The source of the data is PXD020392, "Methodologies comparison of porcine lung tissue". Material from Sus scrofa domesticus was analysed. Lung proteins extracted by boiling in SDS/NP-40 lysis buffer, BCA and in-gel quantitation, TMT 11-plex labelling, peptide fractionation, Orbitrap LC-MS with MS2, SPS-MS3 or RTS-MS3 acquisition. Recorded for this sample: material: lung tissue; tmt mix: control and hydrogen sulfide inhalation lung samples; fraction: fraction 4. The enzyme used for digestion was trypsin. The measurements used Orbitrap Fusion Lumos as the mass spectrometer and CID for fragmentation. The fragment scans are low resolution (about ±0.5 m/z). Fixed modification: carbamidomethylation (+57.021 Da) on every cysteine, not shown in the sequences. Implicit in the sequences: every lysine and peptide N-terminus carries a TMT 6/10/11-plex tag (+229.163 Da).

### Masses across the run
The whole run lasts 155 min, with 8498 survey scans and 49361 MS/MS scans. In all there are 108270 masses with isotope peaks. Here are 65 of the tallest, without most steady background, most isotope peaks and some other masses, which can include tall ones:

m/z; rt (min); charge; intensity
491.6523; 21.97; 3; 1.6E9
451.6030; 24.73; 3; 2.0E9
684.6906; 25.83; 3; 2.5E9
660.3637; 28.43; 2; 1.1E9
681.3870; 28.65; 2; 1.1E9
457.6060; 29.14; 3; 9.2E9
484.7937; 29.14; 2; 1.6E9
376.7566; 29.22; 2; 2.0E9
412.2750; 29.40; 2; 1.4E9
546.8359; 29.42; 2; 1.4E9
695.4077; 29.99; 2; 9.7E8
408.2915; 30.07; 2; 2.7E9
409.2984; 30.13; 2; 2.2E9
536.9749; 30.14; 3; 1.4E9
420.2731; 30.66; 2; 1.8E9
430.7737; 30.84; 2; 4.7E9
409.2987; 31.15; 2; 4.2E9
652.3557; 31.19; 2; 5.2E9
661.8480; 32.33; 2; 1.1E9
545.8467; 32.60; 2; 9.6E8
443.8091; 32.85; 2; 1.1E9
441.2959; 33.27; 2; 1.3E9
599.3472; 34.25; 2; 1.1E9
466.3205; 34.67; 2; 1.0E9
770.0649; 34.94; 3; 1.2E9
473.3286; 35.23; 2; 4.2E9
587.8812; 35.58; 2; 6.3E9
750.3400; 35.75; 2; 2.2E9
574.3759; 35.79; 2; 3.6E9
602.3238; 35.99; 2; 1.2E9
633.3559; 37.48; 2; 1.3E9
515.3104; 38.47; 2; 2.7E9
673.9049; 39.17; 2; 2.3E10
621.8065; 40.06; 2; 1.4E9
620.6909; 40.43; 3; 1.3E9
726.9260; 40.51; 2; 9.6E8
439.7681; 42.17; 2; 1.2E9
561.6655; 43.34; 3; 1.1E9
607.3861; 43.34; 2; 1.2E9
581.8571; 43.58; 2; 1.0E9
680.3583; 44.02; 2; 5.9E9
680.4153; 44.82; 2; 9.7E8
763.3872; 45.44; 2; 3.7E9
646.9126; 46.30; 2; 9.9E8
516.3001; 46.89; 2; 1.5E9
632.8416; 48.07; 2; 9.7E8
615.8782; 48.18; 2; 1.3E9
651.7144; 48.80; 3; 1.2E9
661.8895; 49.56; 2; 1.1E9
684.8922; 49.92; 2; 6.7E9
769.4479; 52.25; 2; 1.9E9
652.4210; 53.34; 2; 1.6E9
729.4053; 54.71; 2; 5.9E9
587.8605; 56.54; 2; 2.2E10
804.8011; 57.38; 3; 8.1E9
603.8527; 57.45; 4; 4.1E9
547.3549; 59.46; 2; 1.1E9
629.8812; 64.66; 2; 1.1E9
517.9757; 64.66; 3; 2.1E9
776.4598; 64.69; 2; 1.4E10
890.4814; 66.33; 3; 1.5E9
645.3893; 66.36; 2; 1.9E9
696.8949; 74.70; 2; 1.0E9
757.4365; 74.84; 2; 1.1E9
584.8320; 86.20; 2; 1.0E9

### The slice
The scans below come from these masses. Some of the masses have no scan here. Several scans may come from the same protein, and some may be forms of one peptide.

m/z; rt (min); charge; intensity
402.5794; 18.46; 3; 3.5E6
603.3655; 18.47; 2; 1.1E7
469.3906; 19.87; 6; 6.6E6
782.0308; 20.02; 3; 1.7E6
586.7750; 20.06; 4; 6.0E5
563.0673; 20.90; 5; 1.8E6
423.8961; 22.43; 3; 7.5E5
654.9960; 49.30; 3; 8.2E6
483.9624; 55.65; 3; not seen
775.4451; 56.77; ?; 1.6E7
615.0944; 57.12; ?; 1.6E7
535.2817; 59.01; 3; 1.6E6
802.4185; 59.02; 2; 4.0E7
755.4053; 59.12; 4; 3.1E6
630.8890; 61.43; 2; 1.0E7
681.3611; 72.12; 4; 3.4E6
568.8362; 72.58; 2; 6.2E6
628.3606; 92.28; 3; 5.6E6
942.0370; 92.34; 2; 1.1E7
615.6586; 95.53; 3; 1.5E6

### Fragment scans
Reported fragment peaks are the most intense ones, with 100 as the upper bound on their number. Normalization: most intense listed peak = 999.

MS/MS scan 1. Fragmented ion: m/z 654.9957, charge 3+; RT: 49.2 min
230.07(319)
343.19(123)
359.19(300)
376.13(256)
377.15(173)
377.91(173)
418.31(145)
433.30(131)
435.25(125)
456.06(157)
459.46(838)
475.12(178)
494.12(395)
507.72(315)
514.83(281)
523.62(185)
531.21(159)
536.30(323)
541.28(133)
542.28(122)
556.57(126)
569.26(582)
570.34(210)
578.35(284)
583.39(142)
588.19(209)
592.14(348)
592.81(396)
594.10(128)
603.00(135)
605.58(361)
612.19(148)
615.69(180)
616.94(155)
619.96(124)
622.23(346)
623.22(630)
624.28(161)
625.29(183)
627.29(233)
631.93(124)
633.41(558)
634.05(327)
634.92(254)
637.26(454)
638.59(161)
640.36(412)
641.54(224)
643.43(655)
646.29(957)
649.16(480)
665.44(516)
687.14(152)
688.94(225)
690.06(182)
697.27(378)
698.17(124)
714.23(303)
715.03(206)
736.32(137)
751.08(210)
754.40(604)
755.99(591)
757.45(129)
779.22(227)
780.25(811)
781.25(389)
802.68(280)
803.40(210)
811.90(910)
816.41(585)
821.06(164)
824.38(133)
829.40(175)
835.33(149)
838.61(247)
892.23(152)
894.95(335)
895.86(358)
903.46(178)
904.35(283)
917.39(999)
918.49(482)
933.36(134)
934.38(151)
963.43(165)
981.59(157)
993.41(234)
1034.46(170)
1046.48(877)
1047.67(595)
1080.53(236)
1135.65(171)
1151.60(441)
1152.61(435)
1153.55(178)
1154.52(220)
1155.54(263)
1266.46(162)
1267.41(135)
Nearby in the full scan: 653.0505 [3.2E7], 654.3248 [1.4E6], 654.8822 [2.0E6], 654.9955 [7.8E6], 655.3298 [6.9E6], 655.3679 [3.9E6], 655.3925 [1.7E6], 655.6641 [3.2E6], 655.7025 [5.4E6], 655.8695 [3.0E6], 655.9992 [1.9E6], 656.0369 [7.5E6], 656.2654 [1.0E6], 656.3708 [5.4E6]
Sequences that fit: {"EPIQGYEHDETFLR": 0.99}
Ion assignments:
- b1, 359.19
- y3, 435.25
- y7^2, 459.46
- b7-H2O^2 or y8-H2O^2, 514.83
- y8^2 or b7^2, 523.62
- y4, 536.30
- a3, 541.28
- b3, 569.26
- b3 M+1, 570.34
- b8-H2O^2, 583.39
- b8^2, 592.14
- y9^2, 605.58
- y10^2, 634.05
- parent-H2O^3, 649.16
- y5, 665.44
- b4, 697.27
- b4 M+1, 698.17
- b10^2, 714.23
- b5 or y12^2, 754.40
- y6, 780.25
- y6 M+1, 781.25
- b12-H2O^2, 829.40
- b12^2, 838.61
- b13^2, 894.95
- y7, 917.39
- y7 M+1, 918.49
- y8 or b7, 1046.48
- y10, 1266.46
- y10 M+1, 1267.41

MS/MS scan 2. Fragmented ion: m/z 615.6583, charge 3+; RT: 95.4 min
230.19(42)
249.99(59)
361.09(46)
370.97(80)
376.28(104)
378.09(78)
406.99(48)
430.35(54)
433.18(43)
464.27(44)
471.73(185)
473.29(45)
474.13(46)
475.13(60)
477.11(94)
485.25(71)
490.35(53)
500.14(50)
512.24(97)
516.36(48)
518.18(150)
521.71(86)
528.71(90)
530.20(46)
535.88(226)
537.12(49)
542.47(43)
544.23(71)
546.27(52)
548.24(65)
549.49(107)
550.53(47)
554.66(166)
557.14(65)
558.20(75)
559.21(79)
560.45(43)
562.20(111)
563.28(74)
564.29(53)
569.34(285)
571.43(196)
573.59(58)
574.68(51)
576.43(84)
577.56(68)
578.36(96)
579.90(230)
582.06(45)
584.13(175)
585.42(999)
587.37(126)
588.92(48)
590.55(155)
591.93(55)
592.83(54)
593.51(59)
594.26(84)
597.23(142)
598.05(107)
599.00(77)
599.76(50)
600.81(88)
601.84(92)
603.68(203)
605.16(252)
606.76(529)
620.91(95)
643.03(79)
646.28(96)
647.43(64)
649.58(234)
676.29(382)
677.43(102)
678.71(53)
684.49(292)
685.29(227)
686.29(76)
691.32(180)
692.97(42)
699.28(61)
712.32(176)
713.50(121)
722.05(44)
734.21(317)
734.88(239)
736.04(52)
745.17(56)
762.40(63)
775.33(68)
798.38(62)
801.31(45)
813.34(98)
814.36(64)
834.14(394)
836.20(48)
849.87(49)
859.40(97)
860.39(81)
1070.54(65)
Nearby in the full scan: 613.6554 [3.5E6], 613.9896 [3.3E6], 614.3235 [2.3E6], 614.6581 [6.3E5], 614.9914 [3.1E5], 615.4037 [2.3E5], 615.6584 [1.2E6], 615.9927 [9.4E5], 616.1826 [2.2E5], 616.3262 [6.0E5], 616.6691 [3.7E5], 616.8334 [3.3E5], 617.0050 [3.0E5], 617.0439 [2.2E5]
Sequences that fit: {"LDLLEEQVAGAVQAC": 0.90}
Ion assignments:
- y2, 249.99
- y3, 378.09
- a2, 430.35
- y4, 477.11
- b7^2, 535.88
- y5, 548.24
- b3, 571.43
- b8-H2O^2, 576.43
- b8^2, 585.42
- y6, 605.16
- b9^2, 620.91
- b10^2, 649.58
- y7, 676.29
- y7 M+1, 677.43
- b4, 684.49
- b12^2, 734.21
- y8, 775.33
- b5, 813.34
- b5 M+1, 814.36
- b14^2, 834.14
- b7, 1070.54

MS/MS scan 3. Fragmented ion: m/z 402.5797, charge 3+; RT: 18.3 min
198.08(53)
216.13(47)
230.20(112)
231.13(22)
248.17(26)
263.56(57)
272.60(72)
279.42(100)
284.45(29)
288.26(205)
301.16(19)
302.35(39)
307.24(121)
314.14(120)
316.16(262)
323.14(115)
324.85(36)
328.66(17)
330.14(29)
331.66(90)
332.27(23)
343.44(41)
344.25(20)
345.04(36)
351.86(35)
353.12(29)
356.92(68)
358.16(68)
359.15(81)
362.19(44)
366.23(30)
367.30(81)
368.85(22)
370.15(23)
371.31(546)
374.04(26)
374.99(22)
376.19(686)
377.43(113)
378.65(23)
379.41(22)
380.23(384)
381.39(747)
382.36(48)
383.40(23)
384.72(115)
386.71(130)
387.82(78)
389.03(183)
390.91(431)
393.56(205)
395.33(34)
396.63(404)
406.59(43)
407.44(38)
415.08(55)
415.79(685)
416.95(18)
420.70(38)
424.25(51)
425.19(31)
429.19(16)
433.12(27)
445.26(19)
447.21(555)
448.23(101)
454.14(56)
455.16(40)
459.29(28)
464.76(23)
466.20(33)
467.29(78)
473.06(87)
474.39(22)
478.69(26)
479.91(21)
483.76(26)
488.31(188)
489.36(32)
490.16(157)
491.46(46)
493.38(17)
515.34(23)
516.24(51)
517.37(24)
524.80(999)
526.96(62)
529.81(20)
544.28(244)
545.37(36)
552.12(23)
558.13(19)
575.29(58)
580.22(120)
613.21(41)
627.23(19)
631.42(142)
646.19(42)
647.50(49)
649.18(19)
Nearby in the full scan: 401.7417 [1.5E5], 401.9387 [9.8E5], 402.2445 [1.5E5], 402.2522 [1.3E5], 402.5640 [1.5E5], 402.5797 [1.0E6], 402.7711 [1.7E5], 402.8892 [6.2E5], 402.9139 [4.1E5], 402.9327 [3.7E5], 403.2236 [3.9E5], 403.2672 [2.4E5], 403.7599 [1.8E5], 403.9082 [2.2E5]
Sequences that fit: {"AATASQAK": 0.99}
Ion assignments:
- y3^2, 288.26
- b5-H2O^2, 307.24
- b5^2, 316.16
- y4^2, 331.66
- y5^2, 367.30
- b6-H2O^2, 371.31
- y1, 376.19
- b6^2, 380.23
- parent-H2O^3, 396.63
- b7^2, 415.79
- y2, 447.21
- y2 M+1, 448.23
- b3, 473.06
- b4, 544.28
- b4 M+1, 545.37
- y3, 575.29
- b5, 631.42

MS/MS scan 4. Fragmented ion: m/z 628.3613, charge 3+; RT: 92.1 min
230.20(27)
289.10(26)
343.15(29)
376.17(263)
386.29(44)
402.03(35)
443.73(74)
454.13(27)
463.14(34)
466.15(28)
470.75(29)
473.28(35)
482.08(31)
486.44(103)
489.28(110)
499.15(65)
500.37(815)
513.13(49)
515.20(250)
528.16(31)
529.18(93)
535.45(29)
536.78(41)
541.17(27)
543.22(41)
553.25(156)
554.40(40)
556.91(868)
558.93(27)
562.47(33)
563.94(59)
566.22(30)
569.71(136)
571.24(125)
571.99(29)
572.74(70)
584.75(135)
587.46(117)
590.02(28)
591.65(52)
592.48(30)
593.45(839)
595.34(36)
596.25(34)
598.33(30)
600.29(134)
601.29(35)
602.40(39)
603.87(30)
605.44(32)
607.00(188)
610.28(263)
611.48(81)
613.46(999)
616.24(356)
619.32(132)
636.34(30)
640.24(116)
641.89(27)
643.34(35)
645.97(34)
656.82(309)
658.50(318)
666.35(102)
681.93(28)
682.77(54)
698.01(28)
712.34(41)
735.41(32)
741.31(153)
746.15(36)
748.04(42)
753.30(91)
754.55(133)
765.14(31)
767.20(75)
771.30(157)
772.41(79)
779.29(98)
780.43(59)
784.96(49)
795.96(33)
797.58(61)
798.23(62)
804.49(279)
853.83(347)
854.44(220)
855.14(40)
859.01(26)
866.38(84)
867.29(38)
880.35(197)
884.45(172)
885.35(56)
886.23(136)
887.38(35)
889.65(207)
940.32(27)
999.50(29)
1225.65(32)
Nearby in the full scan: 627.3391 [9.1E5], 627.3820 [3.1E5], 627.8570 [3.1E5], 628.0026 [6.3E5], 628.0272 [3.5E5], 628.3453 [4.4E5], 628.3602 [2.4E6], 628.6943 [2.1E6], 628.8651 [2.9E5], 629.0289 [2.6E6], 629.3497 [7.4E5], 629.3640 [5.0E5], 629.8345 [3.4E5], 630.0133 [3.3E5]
Sequences that fit: {"DQAVENILLSPVVVAS": 0.90}
Ion assignments:
- b2, 473.28
- b7^2, 500.37
- y6-H2O, 553.25
- y6-H2O M+1, 554.40
- b8^2, 556.91
- y6, 571.24
- b9^2, 613.46
- y7-H2O, 640.24
- b4, 643.34
- b10^2, 656.82
- y7, 658.50
- y8, 771.30
- b13^2, 804.49
- b14^2, 853.83
- b15-H2O^2, 880.35
- y9, 884.45
- y9 M+1, 885.35
- b6, 886.23
- b6 M+1, 887.38
- b15^2, 889.65
- b7, 999.50
- b9, 1225.65

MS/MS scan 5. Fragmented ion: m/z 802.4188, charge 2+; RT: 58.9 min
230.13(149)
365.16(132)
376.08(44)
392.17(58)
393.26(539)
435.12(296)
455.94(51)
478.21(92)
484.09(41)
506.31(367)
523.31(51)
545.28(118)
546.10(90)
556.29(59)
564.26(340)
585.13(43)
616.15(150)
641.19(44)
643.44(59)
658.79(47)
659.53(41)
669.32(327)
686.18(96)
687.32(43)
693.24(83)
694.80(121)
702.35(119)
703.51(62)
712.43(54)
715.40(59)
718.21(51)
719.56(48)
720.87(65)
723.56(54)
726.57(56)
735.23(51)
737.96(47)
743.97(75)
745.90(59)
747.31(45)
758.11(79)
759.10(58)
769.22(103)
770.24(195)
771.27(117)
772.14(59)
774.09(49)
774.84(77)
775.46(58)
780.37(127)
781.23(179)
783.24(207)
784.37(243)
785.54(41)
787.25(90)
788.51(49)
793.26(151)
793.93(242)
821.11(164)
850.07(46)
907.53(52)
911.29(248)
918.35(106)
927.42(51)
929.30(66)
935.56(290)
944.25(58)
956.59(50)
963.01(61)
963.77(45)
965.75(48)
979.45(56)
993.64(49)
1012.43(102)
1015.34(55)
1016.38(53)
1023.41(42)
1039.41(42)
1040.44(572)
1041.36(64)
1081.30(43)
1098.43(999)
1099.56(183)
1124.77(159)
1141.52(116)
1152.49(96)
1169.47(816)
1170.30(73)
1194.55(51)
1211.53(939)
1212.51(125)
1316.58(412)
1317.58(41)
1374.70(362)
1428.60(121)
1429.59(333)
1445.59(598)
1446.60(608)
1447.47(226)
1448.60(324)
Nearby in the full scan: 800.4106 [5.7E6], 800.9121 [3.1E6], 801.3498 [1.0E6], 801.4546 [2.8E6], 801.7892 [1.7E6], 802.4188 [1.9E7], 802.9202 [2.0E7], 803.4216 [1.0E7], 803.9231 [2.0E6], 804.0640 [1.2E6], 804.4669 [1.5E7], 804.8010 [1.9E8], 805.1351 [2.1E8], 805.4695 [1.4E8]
Sequences that fit: {"YIYNQEEFLR": 0.99}
Ion assignments:
- a1, 365.16
- b1, 393.26
- y3, 435.12
- a2, 478.21
- b2, 506.31
- y4, 564.26
- a3, 641.19
- b3, 669.32
- y5, 693.24
- b4, 783.24
- parent-H2O^2, 793.26
- y6, 821.11
- b5, 911.29
- y7-NH3, 918.35
- y7, 935.56
- a6, 1012.43
- b6-NH3, 1023.41
- b6, 1040.44
- b6 M+1, 1041.36
- y8, 1098.43
- y8 M+1, 1099.56
- a7, 1141.52
- b7-NH3, 1152.49
- b7, 1169.47
- b7 M+1, 1170.30
- y9-NH3, 1194.55
- y9, 1211.53
- y9 M+1, 1212.51
- b8, 1316.58
- b8 M+1, 1317.58
- b9, 1429.59

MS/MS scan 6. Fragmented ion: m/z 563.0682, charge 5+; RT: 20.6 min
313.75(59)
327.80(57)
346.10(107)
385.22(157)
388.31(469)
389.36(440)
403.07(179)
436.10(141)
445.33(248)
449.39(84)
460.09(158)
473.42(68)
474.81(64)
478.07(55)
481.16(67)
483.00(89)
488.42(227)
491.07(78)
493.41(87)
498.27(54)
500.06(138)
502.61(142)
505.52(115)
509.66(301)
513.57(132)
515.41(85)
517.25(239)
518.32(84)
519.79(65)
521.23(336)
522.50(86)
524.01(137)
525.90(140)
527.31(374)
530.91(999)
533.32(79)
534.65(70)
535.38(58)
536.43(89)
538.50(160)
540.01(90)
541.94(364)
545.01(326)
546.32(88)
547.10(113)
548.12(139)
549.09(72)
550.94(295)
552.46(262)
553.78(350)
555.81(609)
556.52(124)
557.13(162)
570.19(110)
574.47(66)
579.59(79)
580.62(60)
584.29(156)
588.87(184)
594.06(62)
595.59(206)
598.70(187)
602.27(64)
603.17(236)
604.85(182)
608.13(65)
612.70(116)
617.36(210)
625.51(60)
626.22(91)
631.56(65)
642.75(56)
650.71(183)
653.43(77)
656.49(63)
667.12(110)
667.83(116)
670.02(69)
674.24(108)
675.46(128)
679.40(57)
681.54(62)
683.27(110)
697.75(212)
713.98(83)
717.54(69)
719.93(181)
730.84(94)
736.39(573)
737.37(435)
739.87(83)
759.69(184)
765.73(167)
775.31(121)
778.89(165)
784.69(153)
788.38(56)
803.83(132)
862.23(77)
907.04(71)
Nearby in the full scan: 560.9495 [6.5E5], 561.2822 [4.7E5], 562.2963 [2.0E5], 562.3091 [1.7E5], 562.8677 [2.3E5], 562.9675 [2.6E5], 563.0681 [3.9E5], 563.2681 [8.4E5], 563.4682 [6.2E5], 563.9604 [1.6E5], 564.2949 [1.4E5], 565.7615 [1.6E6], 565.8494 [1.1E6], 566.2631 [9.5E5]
Sequences that fit: {"VSTHDQELGHLNN(deam)HHSGGGSGGGGGGR": 0.70, "VSTHDQELGHLN(deam)NHHSGGGSGGGGGGR": 0.25}
Ion assignments, assuming the first:
- y4, 346.10
- y5-H2O or b5^2, 385.22
- a2, 388.31
- y5, 403.07
- b6^2, 449.39
- y6, 460.09
- y7 or b3, 517.25
- y15^2, 626.22
- y16^2, 683.27
- y17^2, 739.87
- y11, 775.31
- y12, 862.23
- b14^2, 907.04

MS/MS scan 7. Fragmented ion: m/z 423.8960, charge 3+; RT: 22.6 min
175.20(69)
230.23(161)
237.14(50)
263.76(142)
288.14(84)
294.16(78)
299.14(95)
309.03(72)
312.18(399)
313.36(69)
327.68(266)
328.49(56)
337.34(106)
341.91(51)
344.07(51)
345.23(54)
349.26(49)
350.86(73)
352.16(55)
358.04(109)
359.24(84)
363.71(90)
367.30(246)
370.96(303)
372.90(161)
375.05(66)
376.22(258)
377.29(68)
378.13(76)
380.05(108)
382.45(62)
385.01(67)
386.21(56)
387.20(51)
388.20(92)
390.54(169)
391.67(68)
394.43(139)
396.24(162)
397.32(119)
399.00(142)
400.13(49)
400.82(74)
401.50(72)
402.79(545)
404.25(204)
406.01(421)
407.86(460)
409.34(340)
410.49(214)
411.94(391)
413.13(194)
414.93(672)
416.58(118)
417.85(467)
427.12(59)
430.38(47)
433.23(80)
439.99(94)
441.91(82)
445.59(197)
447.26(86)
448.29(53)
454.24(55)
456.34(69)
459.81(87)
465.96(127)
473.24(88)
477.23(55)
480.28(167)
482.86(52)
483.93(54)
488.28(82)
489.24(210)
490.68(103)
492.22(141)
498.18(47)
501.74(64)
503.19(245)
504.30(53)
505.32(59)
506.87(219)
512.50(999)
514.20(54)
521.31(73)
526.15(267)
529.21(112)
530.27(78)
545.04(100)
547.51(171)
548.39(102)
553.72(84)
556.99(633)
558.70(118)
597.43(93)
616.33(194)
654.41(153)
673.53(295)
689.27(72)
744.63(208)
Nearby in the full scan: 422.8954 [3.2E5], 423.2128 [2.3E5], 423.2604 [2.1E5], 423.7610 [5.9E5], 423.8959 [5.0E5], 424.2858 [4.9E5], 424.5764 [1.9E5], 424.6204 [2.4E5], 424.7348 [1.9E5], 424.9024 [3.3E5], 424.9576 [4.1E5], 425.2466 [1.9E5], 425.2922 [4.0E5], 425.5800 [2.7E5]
Sequences that fit: {"ESGLGAVDHR": 0.99}
Ion assignments:
- y1, 175.20
- y5^2, 299.14
- y2, 312.18
- y6^2, 327.68
- b5^2, 337.34
- b6^2, 372.90
- parent-H2O^3, 417.85
- y3, 427.12
- y9^2, 456.34
- b3, 503.19
- b3 M+1, 504.30
- y4, 526.15
- y5, 597.43
- b4, 616.33
- y6, 654.41

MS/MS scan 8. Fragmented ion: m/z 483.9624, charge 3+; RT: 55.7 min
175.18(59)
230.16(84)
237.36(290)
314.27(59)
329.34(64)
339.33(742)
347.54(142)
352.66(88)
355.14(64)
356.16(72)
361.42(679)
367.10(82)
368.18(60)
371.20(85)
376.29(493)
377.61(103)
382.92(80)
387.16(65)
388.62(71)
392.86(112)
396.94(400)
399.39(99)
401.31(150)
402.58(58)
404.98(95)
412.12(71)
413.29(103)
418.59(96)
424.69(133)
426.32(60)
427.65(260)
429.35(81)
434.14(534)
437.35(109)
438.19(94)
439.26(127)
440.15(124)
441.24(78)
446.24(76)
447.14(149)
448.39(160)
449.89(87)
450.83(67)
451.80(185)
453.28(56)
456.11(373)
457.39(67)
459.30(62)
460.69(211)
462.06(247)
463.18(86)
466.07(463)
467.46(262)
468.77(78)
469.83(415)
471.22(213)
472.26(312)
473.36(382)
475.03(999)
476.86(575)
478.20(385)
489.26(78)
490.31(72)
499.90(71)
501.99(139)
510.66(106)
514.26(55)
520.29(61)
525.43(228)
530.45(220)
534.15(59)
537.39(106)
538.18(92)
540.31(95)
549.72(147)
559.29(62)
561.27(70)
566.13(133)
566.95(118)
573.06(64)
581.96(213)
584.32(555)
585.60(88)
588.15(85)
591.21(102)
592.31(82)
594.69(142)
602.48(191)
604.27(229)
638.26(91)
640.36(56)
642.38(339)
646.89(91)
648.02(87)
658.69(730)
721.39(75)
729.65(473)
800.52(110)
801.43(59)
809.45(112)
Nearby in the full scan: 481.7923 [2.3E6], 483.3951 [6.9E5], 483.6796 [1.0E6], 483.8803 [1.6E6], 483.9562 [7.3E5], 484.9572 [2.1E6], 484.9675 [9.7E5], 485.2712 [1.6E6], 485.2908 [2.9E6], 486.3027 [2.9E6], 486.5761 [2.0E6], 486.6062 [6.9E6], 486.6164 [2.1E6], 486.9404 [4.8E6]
Sequences that fit: {"LLQHAQELLR": 0.99}
Ion assignments:
- y1, 175.18
- b4^2, 361.42
- b5^2, 396.94
- y3, 401.31
- y7^2, 434.14
- parent-H2O^3, 478.20
- b7^2, 525.43
- y4, 530.45
- b8^2, 581.96
- b3, 584.32
- y5, 658.69
- y6, 729.65

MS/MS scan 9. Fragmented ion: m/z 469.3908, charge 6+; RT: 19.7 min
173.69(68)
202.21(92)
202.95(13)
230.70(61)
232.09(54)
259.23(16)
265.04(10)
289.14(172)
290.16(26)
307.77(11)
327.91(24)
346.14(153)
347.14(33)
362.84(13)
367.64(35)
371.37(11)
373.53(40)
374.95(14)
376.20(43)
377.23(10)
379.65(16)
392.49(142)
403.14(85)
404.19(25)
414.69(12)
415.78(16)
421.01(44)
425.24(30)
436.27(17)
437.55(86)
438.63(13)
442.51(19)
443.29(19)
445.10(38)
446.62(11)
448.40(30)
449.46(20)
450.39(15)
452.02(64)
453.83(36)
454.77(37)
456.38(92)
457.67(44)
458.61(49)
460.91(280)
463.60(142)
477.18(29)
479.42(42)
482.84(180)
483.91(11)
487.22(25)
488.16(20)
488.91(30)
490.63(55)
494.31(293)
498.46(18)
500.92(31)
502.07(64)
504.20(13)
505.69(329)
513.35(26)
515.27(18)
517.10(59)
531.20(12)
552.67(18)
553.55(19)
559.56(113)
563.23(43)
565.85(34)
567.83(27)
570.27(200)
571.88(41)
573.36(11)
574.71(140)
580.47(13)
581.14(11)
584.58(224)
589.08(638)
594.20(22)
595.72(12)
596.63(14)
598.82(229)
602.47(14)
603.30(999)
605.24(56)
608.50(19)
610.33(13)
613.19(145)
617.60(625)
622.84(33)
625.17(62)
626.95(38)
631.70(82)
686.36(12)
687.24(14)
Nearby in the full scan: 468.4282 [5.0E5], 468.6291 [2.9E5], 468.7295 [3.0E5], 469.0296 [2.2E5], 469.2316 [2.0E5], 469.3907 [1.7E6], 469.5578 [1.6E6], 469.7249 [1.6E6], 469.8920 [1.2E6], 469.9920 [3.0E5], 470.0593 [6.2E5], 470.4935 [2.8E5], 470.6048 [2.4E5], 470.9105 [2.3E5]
Sequences that fit: {"VSTHDQELGHLNN(deam)HHSGGGSGGGGGGR": 0.35, "VSTHDQELGHLN(deam)NHHSGGGSGGGGGGR": 0.30}
Ion assignments, assuming the first:
- y5^2, 202.21
- y2, 232.09
- y3, 289.14
- y4, 346.14
- y5, 403.14
- y5 M+1, 404.19
- b13^3 or y14-H2O^2, 559.56
- b8^2, 570.27
- b9^2, 598.82

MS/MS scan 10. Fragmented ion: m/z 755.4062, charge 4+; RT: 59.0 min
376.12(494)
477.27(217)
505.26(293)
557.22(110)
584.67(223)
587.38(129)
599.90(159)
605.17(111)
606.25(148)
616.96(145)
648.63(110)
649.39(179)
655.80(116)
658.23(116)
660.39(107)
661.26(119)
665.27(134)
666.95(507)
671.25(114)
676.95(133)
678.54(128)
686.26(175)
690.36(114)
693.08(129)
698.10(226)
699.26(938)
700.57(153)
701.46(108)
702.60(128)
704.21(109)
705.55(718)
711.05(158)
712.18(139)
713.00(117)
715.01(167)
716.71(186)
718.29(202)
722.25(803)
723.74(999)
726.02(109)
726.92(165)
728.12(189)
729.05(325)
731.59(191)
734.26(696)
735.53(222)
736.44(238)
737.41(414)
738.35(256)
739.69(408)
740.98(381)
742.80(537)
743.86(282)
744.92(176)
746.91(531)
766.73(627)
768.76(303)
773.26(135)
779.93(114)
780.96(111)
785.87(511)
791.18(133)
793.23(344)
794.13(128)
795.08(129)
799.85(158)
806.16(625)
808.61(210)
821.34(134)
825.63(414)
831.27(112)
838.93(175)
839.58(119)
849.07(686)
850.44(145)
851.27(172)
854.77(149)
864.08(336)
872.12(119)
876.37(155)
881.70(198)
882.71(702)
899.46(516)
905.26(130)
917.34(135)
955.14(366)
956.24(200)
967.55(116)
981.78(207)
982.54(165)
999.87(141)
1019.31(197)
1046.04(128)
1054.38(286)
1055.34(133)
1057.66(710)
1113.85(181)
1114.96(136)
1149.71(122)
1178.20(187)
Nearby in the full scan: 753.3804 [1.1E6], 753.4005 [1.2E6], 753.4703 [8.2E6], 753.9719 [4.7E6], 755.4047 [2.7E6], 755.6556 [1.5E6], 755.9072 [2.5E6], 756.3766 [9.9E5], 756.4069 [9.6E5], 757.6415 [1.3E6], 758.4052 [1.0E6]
Sequences that fit: {"KPEQLLEVDSQANSDLAGCEK": 0.99}
Ion assignments:
- y1, 376.12
- y2, 505.26
- b1, 587.38
- y3, 665.27
- y4, 722.25
- y5, 793.23
- y5 M+1, 794.13
- b12^2, 899.46

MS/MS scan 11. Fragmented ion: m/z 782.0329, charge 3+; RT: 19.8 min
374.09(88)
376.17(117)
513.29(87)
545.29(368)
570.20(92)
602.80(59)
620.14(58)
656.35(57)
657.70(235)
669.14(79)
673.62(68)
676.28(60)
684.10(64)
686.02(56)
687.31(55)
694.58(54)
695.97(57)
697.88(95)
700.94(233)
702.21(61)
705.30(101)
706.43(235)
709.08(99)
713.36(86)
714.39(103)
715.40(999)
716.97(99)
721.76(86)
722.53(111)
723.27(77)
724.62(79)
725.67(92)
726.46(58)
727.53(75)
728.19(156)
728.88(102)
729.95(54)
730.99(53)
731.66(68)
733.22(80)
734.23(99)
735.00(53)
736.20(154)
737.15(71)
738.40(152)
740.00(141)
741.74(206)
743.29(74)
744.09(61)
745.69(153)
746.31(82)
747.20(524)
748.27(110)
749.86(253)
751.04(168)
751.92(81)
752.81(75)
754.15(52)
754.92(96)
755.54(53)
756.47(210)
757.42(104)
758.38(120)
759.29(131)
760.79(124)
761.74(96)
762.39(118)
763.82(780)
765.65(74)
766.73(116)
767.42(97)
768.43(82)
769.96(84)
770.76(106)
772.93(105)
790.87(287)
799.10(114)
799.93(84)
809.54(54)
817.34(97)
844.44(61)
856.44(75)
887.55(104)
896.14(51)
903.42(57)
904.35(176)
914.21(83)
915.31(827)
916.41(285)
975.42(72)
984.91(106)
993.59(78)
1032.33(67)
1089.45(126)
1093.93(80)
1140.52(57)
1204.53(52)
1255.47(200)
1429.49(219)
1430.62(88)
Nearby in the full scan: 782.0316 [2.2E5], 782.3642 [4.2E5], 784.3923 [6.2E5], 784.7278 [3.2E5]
Sequences that fit: {"ECNNPAPQN(deam)GGASCSGHK": 0.99}
Ion assignments:
- y1, 376.17
- y2, 513.29
- y9^2, 545.29
- y3, 570.20
- y10^2, 602.80
- b11-H2O^2, 676.28
- y12^2, 715.40
- b4, 747.20
- b4 M+1, 748.27
- y5, 817.34
- y15^2, 856.44
- y6, 904.35
- b6, 915.31
- y7, 975.42
- y17^2, 993.59
- y8, 1032.33
- y9, 1089.45
- b8, 1140.52
- y10, 1204.53
- b9, 1255.47
- y12, 1429.49
- y12 M+1, 1430.62

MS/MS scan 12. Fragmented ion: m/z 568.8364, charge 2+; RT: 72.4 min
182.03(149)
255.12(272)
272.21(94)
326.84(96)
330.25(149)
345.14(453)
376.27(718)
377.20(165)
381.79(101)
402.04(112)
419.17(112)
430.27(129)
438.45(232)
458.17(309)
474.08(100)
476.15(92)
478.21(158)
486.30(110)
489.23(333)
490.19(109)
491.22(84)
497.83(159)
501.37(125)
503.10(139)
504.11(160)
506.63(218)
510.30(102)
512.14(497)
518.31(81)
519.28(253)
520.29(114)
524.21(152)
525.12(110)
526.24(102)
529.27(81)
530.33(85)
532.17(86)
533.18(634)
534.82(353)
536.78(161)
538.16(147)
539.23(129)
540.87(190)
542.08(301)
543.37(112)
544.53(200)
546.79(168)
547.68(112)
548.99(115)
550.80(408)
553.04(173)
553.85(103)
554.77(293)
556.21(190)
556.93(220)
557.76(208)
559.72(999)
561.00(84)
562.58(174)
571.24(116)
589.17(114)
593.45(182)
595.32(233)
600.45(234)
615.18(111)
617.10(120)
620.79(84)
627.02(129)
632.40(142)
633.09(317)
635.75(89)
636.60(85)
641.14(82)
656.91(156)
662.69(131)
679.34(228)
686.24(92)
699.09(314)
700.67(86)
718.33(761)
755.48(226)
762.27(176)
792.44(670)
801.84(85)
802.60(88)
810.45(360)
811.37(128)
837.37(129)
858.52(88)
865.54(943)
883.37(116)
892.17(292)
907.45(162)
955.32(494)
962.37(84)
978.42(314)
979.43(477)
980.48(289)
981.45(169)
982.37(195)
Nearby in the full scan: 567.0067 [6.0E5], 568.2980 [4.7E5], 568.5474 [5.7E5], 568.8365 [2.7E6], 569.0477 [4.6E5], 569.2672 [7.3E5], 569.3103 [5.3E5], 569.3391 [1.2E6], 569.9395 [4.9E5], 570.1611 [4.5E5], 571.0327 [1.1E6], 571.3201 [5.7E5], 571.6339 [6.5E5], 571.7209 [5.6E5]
Sequences that fit: {"DLLFFPR": 0.95}
Ion assignments:
- y2, 272.21
- b1, 345.14
- y3, 419.17
- a2, 430.27
- b2, 458.17
- a3, 543.37
- parent-H2O^2, 559.72
- b3, 571.24
- y5, 679.34
- b4, 718.33
- y6, 792.44
- b5, 865.54
- b6, 962.37

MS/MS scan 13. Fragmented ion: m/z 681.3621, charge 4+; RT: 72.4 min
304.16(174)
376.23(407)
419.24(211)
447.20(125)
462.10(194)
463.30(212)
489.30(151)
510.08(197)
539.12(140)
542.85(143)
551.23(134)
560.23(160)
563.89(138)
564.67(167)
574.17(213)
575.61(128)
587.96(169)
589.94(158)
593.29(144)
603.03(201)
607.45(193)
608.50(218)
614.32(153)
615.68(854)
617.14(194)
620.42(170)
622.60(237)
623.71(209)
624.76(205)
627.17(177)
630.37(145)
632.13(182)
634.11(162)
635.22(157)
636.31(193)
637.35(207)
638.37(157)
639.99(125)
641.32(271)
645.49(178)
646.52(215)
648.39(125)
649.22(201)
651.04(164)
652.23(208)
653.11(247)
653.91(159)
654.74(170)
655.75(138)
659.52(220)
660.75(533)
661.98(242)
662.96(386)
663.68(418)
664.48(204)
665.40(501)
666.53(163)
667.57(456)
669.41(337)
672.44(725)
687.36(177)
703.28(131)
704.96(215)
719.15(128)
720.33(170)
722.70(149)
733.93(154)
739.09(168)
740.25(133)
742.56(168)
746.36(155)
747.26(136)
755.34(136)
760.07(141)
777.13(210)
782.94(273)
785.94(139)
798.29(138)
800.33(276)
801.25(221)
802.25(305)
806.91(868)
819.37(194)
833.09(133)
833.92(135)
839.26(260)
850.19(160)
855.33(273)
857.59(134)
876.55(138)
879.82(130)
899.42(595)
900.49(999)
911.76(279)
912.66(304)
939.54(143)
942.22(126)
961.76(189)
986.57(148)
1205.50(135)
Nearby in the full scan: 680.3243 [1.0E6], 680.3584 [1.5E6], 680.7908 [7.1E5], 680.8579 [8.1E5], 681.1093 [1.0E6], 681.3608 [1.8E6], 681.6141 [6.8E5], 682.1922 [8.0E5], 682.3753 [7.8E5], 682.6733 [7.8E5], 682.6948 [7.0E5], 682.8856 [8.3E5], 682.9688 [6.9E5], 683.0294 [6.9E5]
Sequences that fit: {"TDGALLVNAM(ox)FFKPHWDER with an M+1 precursor": 0.98}
Ion assignments:
- y2, 304.16
- y3, 419.24
- b9^2, 542.85
- b4, 574.17
- y8^2, 672.44
- b5, 687.36
- b6, 800.33
- b17^3, 806.91
- y10^2, 819.37
- y6, 839.26
- b7, 899.42
- y12^2, 911.76
- b13^2, 942.22

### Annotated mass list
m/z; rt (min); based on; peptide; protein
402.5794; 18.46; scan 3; AATASQAK; Serpin H1 (A0A480U2E1)
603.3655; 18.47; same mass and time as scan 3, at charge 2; AATASQAK; Serpin H1 (A0A480U2E1)
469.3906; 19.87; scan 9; VSTHDQELGHLNN(deam)HHSGGGSGGGGGGR (only a guess); EMILIN1, if the peptide is right
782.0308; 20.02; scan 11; ECNNPAPQN(deam)GGASCSGHK; C8A
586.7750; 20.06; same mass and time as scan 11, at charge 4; ECNNPAPQN(deam)GGASCSGHK; C8A
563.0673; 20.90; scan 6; VSTHDQELGHLNN(deam)HHSGGGSGGGGGGR (site uncertain); EMILIN1
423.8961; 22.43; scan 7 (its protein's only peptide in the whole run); ESGLGAVDHR; Papilin (A0A8D0TYZ0) (rests on one peptide)
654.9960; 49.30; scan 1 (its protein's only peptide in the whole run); EPIQGYEHDETFLR; TRMT112 (rests on one peptide)
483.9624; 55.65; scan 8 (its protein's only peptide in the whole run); LLQHAQELLR; Exocyst complex component 3-like protein 4 (A0A8D0TEY8) (rests on one peptide)
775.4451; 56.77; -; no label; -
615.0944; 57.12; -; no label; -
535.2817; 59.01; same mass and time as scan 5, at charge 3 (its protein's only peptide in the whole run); YIYNQEEFLR; SLA class II histocompatibility antigen, DQ haplotype D beta chain (P15983) (rests on one peptide)
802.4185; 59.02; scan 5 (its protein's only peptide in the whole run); YIYNQEEFLR; SLA class II histocompatibility antigen, DQ haplotype D beta chain (P15983) (rests on one peptide)
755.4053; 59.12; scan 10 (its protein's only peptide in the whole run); KPEQLLEVDSQANSDLAGCEK; LIM zinc-binding domain-containing protein (A0A4X1TGH1) (rests on one peptide)
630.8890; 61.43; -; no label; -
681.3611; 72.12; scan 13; TDGALLVNAM(ox)FFKPHWDER with an M+1 precursor; Serpin H1 (A0A480U2E1)
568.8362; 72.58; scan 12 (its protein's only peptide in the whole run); DLLFFPR; DOCK10 (rests on one peptide)
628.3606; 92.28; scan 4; DQAVENILLSPVVVAS; Serpin H1 (A0A480U2E1)
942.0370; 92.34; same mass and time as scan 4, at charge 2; DQAVENILLSPVVVAS; Serpin H1 (A0A480U2E1)
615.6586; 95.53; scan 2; LDLLEEQVAGAVQAC; EMILIN1

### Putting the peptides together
- Scans 2 and 6: 2 peptides of EMILIN-1 (EMILIN1, A0A8D1N8G0). These scans cover residues 528-554 and 743-757 of its 1292 residues. Scan 9 may belong here too.
- Scans 3, 4 and 13: 3 peptides of Serpin H1 (A0A480U2E1). These scans cover residues 141-156, 167-174 and 275-293 of its 498 residues.